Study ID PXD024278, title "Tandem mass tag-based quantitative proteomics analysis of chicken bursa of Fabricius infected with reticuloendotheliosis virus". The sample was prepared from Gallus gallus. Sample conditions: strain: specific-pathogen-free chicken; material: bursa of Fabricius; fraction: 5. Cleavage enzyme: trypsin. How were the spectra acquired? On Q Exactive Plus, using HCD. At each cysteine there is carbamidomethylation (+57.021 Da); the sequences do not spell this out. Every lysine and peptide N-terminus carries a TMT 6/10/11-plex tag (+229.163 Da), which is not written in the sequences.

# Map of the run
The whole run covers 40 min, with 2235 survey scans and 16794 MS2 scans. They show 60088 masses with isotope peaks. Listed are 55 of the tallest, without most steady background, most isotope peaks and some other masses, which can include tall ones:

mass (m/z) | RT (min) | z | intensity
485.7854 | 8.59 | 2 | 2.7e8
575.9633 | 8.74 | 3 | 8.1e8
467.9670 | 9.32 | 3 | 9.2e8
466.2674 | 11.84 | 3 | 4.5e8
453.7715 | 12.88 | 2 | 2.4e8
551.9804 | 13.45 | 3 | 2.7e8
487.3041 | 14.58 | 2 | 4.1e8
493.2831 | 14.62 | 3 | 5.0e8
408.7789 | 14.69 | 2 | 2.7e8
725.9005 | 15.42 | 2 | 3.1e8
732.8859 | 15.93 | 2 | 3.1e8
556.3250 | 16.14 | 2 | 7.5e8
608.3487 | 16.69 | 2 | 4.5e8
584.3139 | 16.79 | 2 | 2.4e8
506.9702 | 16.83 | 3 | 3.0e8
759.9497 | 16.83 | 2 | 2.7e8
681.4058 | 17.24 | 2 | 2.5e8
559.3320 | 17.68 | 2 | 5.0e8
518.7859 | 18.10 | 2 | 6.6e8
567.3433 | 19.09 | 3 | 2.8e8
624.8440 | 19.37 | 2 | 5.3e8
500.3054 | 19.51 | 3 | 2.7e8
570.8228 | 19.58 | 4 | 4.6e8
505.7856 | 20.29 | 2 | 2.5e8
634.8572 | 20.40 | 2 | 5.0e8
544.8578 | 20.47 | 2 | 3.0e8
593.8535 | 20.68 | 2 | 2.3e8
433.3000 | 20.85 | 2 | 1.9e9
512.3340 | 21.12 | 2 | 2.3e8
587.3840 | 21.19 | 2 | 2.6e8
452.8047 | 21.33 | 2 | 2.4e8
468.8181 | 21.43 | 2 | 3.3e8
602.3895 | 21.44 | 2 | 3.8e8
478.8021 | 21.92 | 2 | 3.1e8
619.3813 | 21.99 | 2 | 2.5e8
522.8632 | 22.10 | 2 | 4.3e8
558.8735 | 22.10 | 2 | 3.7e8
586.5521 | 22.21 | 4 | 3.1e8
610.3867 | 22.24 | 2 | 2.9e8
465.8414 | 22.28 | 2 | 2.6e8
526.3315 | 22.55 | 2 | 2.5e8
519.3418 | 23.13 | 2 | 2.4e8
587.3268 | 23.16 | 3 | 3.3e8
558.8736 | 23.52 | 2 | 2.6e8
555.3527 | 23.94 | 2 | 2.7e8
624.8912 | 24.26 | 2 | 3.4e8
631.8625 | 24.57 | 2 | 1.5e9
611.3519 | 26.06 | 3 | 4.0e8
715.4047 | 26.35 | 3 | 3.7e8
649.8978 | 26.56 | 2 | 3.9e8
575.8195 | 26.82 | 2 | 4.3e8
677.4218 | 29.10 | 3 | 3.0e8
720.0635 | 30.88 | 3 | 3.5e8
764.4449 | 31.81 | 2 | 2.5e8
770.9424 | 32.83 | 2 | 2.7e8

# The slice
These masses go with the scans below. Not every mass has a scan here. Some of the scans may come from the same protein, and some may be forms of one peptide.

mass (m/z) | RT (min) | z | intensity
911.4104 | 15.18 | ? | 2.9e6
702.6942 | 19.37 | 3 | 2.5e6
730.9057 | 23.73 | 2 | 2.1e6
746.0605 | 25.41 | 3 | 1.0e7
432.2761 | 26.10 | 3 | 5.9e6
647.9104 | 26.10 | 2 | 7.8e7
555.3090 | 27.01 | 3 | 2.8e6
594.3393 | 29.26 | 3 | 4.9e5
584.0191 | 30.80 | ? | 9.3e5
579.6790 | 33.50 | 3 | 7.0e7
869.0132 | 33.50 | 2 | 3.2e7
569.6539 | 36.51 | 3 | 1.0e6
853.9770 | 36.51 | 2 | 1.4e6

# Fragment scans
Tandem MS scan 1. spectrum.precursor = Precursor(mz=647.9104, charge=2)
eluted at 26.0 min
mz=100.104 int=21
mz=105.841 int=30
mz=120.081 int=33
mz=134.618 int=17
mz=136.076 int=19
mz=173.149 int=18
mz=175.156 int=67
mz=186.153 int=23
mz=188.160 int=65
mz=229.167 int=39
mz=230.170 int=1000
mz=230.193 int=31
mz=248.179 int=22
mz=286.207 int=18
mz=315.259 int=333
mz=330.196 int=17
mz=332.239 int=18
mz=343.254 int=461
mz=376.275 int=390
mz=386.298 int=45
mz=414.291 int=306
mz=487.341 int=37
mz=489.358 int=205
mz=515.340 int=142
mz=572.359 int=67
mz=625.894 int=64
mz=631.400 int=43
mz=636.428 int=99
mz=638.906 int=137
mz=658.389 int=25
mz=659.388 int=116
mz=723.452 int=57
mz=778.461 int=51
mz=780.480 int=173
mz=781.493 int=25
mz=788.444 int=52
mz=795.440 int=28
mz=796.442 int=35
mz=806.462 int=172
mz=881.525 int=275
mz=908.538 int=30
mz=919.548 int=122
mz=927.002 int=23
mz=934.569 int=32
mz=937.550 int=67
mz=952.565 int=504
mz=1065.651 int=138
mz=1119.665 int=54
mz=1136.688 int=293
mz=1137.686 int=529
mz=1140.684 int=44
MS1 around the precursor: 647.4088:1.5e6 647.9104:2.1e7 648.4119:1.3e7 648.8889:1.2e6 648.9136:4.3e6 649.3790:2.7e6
Best match: IATGSFLK (confidence 0.99)
Fragment matches: immonium F = 120.08 | tag ion = 230.17 | a1 = 315.26 | b1 = 343.25 | y1 = 376.28 | a2 = 386.30 | b2 = 414.29 | a3 = 487.34 | y2 = 489.36 | b3 = 515.34 | b4 = 572.36 | a5 = 631.40 | y3 = 636.43 | p-H2O++ = 638.91 | b5 = 659.39 | y4 = 723.45 | a6 = 778.46 | y5 = 780.48 | b6-H2O = 788.44 | b6 = 806.46 | y6 = 881.53 | b7 = 919.55 | y7 = 952.57

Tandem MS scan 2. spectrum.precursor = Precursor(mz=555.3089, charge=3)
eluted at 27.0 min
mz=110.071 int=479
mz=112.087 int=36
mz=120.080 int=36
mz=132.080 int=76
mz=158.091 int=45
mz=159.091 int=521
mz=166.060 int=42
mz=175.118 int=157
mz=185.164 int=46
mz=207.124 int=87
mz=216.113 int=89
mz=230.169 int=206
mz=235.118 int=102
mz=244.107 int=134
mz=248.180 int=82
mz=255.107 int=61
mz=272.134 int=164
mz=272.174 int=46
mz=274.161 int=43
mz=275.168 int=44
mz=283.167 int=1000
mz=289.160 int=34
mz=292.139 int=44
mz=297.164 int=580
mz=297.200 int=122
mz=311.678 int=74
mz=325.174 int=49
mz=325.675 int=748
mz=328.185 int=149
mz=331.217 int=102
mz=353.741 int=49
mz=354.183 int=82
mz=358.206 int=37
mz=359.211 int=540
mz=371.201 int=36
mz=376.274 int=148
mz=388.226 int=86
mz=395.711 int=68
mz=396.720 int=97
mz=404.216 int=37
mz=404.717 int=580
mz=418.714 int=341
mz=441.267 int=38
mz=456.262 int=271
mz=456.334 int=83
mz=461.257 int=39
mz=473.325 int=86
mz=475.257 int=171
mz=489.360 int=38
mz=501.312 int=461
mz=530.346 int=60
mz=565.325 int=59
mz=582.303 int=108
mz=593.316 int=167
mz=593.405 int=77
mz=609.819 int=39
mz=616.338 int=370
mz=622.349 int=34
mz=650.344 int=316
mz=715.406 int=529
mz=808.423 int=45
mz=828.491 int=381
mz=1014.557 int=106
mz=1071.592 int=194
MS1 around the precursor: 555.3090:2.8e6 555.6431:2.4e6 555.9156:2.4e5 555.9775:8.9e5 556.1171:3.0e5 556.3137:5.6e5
Best match: EPHGWLVDLVNR (confidence 0.99)
Fragment matches: immonium H = 110.07 | immonium R-NH3 = 112.09 | y1-NH3 = 158.09 | immonium W = 159.09 | y1 = 175.12 | internal PH-CO = 207.12 | internal GW-CO = 216.11 | tag ion = 230.17 | internal PH = 235.12 | internal GW = 244.11 | y2-NH3 = 272.13 | y2 = 289.16 | internal PHG = 292.14 | b3++ = 297.16 | b4++ = 325.68 | internal LVD = 328.19 | a1 = 331.22 | y6++ = 358.21 | b1 = 359.21 | y3-NH3 = 371.20 | y3 = 388.23 | b5++ = 418.71 | internal LVDL = 441.27 | b2 = 456.26 | b6++ = 475.26 | y4 = 501.31 | a3 = 565.33 | b8++ = 582.30 | b3 = 593.32 | y5 = 616.34 | a4 = 622.35 | b4 = 650.34 | y6 = 715.41 | y7 = 828.49 | y9 = 1071.59

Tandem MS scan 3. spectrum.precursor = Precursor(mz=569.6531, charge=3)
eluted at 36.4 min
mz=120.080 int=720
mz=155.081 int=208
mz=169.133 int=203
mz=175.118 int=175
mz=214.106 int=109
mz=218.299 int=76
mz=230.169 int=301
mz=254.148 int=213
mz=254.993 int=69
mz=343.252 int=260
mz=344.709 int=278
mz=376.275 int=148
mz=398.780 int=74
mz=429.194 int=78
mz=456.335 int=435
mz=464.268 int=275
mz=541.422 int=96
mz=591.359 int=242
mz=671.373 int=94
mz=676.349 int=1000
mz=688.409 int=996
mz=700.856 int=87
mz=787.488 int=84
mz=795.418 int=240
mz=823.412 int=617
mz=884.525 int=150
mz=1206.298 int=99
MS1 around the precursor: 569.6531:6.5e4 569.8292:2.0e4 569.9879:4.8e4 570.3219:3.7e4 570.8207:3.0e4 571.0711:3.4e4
Best match: SFPDFPVPGVLFR (confidence 0.99)
Fragment matches: immonium F = 120.08 | internal PG = 155.08 | y1 = 175.12 | tag ion = 230.17 | internal VPG = 254.15 | y6++ = 344.71 | b2 = 464.27 | y5 = 591.36 | b4 = 676.35 | y6 = 688.41 | y7 = 787.49 | a5 = 795.42 | b5 = 823.41 | y8 = 884.53

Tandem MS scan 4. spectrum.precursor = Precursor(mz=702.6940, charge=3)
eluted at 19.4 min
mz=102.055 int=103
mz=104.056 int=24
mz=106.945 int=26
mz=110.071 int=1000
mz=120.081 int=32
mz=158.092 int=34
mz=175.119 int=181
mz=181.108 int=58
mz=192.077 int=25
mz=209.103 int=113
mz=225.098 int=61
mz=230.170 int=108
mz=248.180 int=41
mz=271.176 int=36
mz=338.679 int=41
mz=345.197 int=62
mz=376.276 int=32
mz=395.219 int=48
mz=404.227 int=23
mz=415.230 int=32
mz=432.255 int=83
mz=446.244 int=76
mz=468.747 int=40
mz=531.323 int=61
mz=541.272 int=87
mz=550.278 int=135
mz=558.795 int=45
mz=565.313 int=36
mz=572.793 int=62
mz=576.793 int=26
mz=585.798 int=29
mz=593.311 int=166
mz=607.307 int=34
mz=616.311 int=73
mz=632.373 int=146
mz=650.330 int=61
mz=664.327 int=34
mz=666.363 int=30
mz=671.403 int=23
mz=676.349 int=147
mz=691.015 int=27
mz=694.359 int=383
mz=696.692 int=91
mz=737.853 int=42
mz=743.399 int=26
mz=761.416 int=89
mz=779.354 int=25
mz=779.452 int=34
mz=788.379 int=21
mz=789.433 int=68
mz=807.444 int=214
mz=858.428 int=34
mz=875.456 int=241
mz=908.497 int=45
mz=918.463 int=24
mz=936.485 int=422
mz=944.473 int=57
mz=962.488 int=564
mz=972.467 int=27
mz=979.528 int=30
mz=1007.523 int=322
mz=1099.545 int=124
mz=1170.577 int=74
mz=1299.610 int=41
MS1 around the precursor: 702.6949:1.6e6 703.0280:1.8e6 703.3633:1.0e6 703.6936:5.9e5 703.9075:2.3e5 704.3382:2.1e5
Best match: DTFTIEAHSNETVGSIR (confidence 0.99)
Fragment matches: immonium E = 102.06 | immonium H = 110.07 | immonium F = 120.08 | y1-NH3 = 158.09 | y1 = 175.12 | internal AH-CO = 181.11 | internal AH = 209.10 | internal HS = 225.10 | tag ion = 230.17 | y2-NH3 = 271.18 | b1 = 345.20 | y4-NH3 = 415.23 | y4 = 432.26 | b2 = 446.24 | y5 = 531.32 | y10-H2O++ = 541.27 | y10++ = 550.28 | a3 = 565.31 | b8++ = 572.79 | y11-H2O++ = 576.79 | y11++ = 585.80 | b3 = 593.31 | b9-H2O++ = 607.31 | b9++ = 616.31 | y6 = 632.37 | b10-H2O++ = 664.33 | a4 = 666.36 | b4-H2O = 676.35 | b4 = 694.36 | p-H2O+++ = 696.69 | b11++ = 737.85 | y7-H2O = 743.40 | y7 = 761.42 | a5 = 779.45 | b12++ = 788.38 | b5-H2O = 789.43 | b5 = 807.44 | y8-NH3 = 858.43 | y8 = 875.46 | a6 = 908.50 | b6 = 936.49 | y9-H2O = 944.47 | y9 = 962.49 | a7 = 979.53 | b7 = 1007.52 | y10 = 1099.55 | y11 = 1170.58

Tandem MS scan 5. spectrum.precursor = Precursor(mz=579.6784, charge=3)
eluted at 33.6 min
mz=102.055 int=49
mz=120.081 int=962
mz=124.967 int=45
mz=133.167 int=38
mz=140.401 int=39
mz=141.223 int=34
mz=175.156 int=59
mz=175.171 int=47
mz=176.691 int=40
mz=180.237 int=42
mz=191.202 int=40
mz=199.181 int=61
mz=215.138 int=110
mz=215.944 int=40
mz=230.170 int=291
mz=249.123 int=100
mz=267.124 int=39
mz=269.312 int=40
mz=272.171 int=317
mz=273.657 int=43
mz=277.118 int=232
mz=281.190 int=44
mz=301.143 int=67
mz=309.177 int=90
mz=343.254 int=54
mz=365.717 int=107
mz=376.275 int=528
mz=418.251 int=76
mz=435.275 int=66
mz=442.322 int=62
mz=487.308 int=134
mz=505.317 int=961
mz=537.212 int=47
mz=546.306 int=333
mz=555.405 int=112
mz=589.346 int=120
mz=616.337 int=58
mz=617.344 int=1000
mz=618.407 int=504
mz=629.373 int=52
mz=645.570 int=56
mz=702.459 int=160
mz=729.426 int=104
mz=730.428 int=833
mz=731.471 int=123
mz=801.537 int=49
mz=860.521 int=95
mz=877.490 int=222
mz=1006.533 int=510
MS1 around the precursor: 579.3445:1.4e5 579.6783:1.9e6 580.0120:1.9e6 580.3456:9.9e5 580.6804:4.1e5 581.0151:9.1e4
Best match: STQAIFEILEK (confidence 0.99)
Fragment matches: immonium E = 102.06 | immonium F = 120.08 | tag ion = 230.17 | internal FE-CO = 249.12 | internal FE = 277.12 | y1 = 376.28 | b2 = 418.25 | y2-H2O = 487.31 | y2 = 505.32 | b3 = 546.31 | a4 = 589.35 | b4 = 617.34 | y3 = 618.41 | b5 = 730.43 | y5 = 860.52 | b6 = 877.49 | b7 = 1006.53

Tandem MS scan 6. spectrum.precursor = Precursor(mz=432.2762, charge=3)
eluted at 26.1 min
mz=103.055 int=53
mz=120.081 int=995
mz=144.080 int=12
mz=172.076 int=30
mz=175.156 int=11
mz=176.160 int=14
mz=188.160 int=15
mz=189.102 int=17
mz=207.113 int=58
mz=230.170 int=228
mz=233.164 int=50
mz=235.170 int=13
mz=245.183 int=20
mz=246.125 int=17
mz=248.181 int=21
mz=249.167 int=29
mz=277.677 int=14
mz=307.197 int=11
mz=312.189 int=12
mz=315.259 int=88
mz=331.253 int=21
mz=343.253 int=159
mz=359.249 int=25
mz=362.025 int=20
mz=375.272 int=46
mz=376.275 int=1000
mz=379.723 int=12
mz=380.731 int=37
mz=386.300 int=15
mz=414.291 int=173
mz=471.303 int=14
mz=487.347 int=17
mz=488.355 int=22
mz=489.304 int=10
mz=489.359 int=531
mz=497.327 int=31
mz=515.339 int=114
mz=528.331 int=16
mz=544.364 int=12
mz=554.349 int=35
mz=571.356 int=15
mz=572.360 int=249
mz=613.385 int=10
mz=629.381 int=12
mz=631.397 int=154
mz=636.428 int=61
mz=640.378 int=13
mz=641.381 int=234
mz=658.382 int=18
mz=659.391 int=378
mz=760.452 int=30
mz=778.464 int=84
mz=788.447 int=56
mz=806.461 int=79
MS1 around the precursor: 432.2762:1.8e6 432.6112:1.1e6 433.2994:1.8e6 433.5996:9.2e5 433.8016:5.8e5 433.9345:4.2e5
The same neutral mass as scan 1, in a different charge state and at about the same time. Shared peaks include that scan's b2, b3, b4, b5, b6, y1, y2 and y3.
Best match: IATGSFLK (confidence 0.99)
Fragment matches: immonium F = 120.08 | tag ion = 230.17 | y2++ = 245.18 | a1 = 315.26 | b1 = 343.25 | y1-NH3 = 359.25 | y1 = 376.28 | a2 = 386.30 | b2 = 414.29 | a3 = 487.35 | y2 = 489.36 | b3-H2O = 497.33 | b3 = 515.34 | a4 = 544.36 | b4-H2O = 554.35 | b4 = 572.36 | a5 = 631.40 | y3 = 636.43 | b5-H2O = 641.38 | b5 = 659.39 | a6 = 778.46 | b6-H2O = 788.45 | b6 = 806.46

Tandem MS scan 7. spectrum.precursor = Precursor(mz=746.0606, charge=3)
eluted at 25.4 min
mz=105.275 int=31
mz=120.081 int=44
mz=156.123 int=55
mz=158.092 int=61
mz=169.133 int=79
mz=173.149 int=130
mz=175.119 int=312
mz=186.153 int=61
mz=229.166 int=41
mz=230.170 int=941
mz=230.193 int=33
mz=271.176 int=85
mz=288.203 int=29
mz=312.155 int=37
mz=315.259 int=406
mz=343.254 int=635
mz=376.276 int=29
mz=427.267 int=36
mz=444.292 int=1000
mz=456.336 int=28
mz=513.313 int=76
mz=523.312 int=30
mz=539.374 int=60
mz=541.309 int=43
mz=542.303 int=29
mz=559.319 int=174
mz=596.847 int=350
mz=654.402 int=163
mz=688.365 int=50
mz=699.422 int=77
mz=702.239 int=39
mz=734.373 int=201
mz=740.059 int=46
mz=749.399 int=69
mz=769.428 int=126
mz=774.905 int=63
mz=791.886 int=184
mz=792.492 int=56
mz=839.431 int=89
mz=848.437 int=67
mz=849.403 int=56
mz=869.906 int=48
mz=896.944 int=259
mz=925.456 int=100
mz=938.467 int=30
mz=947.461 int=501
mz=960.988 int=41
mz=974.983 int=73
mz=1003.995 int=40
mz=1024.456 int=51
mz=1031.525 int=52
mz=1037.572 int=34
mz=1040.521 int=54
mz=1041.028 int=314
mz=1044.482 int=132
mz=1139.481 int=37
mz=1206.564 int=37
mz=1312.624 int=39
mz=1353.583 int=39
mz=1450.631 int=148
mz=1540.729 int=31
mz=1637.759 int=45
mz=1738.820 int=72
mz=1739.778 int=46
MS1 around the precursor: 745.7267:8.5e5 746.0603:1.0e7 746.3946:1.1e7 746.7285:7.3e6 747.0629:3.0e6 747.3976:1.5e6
Best match: LPVDDCDFKEN(deam)GVIR (confidence 0.99)
Fragment matches: immonium F = 120.08 | y1-NH3 = 158.09 | y1 = 175.12 | tag ion = 230.17 | y2-NH3 = 271.18 | y2 = 288.20 | internal PVD = 312.16 | a1 = 315.26 | b1 = 343.25 | y4-NH3 = 427.27 | y4 = 444.29 | y7++ = 523.31 | b3 = 539.37 | y5 = 559.32 | y8++ = 596.85 | b4 = 654.40 | y6 = 688.37 | internal PVDDCD = 702.24 | y10++ = 734.37 | p-H2O+++ = 740.06 | internal DFKE = 749.40 | b5 = 769.43 | b9++ = 774.91 | y11++ = 791.89 | b10++ = 839.43 | y12++ = 849.40 | b11++ = 896.94 | b12++ = 925.46 | y14++ = 947.46 | b13++ = 974.98 | b14++ = 1031.53 | b7 = 1044.48

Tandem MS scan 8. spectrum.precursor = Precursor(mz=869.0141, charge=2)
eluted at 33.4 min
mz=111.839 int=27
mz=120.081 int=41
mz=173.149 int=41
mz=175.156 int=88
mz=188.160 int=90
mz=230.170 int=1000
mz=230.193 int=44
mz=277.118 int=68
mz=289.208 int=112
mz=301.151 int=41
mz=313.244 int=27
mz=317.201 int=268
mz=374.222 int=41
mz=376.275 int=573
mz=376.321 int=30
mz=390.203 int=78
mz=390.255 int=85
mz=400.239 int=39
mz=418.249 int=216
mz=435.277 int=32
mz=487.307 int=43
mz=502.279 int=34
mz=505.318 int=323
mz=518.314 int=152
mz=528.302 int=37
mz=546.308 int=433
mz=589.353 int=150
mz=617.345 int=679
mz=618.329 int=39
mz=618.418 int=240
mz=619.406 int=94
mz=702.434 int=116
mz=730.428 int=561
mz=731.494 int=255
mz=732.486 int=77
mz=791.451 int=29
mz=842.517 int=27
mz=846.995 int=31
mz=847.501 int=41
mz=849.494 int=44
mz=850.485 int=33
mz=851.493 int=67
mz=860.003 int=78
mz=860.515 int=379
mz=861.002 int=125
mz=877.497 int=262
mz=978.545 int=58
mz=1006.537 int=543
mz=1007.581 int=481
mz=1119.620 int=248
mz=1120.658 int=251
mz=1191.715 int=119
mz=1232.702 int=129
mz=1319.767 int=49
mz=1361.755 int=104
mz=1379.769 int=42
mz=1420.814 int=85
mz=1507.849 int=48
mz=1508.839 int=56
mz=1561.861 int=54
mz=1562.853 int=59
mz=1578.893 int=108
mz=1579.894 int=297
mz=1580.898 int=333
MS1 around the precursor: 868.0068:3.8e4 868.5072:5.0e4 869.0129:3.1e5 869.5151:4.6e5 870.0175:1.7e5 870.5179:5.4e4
Same neutral mass as scan 5, at another charge and at about the same time. Shared peaks include scan 5's b2, b3, b4, b5, b6, b7, y1 and y2.
Best match: STQAIFEILEK (confidence 0.99)
Fragment matches: immonium F = 120.08 | tag ion = 230.17 | internal FE = 277.12 | a1 = 289.21 | internal TQA = 301.15 | b1 = 317.20 | y1 = 376.28 | internal IFE = 390.20 | a2 = 390.26 | b2-H2O = 400.24 | b2 = 418.25 | y2-H2O = 487.31 | y2 = 505.32 | a3 = 518.31 | b3-H2O = 528.30 | b3 = 546.31 | a4 = 589.35 | b4 = 617.35 | a5 = 702.43 | b5 = 730.43 | y4 = 731.49 | y5-H2O = 842.52 | p-H2O++ = 860.00 | b6 = 877.50 | a7 = 978.55 | b7 = 1006.54 | b8 = 1119.62 | y8 = 1191.72 | b9 = 1232.70 | y9 = 1319.77 | b10 = 1361.76 | y10 = 1420.81

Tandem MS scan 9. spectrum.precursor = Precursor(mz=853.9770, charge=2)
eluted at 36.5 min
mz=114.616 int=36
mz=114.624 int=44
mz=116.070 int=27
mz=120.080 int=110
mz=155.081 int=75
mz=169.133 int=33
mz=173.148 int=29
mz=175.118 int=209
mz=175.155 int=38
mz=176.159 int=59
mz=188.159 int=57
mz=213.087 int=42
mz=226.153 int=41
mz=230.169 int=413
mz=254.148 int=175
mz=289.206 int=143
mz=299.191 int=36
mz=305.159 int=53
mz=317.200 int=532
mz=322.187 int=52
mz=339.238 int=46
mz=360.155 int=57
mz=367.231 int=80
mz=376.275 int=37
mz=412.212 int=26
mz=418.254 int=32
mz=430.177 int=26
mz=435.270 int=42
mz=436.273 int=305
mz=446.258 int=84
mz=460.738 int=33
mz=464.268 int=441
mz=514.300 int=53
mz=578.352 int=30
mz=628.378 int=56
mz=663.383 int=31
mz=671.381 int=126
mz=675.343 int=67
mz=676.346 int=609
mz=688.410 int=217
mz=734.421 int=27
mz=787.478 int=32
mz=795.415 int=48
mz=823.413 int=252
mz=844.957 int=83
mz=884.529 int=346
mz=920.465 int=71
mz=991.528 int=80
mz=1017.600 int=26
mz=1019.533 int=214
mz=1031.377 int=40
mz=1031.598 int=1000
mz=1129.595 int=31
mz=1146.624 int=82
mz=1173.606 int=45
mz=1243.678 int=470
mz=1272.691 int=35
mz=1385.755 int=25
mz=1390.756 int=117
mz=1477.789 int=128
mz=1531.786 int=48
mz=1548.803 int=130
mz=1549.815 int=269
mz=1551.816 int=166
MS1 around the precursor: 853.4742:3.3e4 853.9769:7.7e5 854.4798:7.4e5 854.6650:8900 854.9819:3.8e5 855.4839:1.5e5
Same neutral mass as scan 3, in a different charge state and at about the same time. The peaks in common include that scan's b2, b4, b5, y1, y6, y7 and y8.
Best match: SFPDFPVPGVLFR (confidence 0.99)
Fragment matches: immonium F = 120.08 | internal PG = 155.08 | y1 = 175.12 | internal PD = 213.09 | tag ion = 230.17 | internal VPG = 254.15 | a1 = 289.21 | y2-NH3 = 305.16 | b1 = 317.20 | y2 = 322.19 | internal FPD = 360.16 | internal PGVL = 367.23 | y3 = 435.27 | a2 = 436.27 | b2-H2O = 446.26 | b2 = 464.27 | internal PGVLF = 514.30 | y6-NH3 = 671.38 | b4 = 676.35 | y6 = 688.41 | y7 = 787.48 | a5 = 795.42 | b5 = 823.41 | y8 = 884.53 | b6 = 920.47 | b7 = 1019.53 | y9 = 1031.60 | y10-NH3 = 1129.60 | y10 = 1146.62 | b9 = 1173.61 | y11 = 1243.68 | b11 = 1385.76

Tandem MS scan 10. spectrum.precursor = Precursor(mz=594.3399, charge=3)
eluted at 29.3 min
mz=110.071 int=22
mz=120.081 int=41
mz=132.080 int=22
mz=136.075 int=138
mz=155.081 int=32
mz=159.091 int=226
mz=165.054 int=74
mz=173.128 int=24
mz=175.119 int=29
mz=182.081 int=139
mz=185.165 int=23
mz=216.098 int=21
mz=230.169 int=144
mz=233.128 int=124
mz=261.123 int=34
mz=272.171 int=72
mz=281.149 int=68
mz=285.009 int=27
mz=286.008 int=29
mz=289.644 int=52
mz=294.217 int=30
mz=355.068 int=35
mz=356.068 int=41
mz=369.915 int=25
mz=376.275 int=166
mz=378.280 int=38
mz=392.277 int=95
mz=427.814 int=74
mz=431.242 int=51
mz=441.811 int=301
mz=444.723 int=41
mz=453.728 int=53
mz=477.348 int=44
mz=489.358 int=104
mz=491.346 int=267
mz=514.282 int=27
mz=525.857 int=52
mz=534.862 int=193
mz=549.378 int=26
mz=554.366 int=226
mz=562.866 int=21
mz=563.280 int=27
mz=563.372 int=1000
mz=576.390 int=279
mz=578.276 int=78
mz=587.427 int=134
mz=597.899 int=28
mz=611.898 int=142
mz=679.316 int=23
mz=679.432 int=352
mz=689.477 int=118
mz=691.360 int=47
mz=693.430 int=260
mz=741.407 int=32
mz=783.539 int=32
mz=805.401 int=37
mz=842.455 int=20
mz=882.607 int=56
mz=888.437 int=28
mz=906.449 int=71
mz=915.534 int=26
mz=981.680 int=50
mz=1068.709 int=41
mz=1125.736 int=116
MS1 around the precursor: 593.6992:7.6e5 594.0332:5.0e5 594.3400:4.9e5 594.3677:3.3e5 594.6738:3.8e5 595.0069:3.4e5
Best match: SNM(ox)LNTWISLK (confidence 0.99)
Fragment matches: immonium W = 159.09 | tag ion = 230.17 | y1 = 376.28 | b2 = 431.24 | y2 = 489.36 | b3-CH4SO = 514.28 | y3 = 576.39 | b3 = 578.28 | y4 = 689.48 | b4 = 691.36 | b5-CH4SO = 741.41 | b5 = 805.40 | b6-CH4SO = 842.46 | b6-H2O = 888.44 | b6 = 906.45

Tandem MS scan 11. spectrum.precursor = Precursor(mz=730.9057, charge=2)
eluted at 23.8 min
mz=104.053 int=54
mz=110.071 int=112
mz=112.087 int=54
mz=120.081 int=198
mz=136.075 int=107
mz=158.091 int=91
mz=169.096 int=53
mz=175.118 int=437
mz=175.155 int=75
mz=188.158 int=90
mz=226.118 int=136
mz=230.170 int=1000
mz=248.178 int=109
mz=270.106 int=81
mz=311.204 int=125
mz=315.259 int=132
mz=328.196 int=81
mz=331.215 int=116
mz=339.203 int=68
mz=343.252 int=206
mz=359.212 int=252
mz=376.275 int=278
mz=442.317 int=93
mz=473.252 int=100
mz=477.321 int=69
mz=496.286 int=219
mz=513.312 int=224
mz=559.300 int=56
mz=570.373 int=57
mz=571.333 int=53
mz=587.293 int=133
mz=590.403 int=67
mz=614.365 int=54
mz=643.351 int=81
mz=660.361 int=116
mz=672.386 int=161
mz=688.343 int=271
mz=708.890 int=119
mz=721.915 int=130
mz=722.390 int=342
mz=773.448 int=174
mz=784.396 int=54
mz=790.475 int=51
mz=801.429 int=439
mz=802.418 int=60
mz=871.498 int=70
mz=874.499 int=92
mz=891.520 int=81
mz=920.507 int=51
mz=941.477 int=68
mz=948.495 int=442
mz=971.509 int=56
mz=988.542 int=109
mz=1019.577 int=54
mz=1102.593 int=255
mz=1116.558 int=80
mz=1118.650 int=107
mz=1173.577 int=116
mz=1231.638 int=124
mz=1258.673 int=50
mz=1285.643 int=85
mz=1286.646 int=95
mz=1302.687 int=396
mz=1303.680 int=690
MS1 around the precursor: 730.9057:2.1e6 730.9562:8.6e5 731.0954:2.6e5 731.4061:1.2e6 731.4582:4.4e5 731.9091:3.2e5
Best match: ENNTLFPAGIR (confidence 0.99)
Fragment matches: immonium R-NH3 = 112.09 | immonium F = 120.08 | y1-NH3 = 158.09 | internal PA = 169.10 | y1 = 175.12 | internal PAG = 226.12 | tag ion = 230.17 | y3-NH3 = 328.20 | a1 = 331.22 | internal PAGI = 339.20 | b1 = 359.21 | b2 = 473.25 | y5-NH3 = 496.29 | y5 = 513.31 | a3 = 559.30 | b3 = 587.29 | y6-NH3 = 643.35 | b4 = 688.34 | p-NH3++ = 722.39 | b5-NH3 = 784.40 | b5 = 801.43 | y8 = 874.50 | b6 = 948.50 | y9 = 988.54 | y10 = 1102.59

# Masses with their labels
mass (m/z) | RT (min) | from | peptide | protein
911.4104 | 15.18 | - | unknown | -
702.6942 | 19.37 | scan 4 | DTFTIEAHSNETVGSIR | USP24
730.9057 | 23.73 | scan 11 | ENNTLFPAGIR | USP24
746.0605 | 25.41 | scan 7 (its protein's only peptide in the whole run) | LPVDDCDFKEN(deam)GVIR | CATHL2 (rests on one peptide)
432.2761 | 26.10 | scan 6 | IATGSFLK | AIRC
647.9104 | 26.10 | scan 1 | IATGSFLK | AIRC
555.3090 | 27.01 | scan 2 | EPHGWLVDLVNR | USP24
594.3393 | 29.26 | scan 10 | SNM(ox)LNTWISLK | AIRC
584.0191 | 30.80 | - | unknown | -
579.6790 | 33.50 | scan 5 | STQAIFEILEK | AIRC
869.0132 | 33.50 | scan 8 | STQAIFEILEK | AIRC
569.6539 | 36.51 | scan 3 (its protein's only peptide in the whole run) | SFPDFPVPGVLFR | APRT (rests on one peptide)
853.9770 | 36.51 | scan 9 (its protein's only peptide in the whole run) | SFPDFPVPGVLFR | APRT (rests on one peptide)

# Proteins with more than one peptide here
- Scans 1, 5, 6, 8 and 10: 3 peptides of Multifunctional protein ADE2 (AIRC, P38024). These scans cover residues 104-111, 169-179 and 405-415 of its 426 residues.
- Scans 2, 4 and 11: 3 peptides of Ubiquitin carboxyl-terminal hydrolase 24 (USP24, A0A8V0ZQ83). These scans cover residues 270-281, 964-980 and 1349-1359 of its 2612 residues.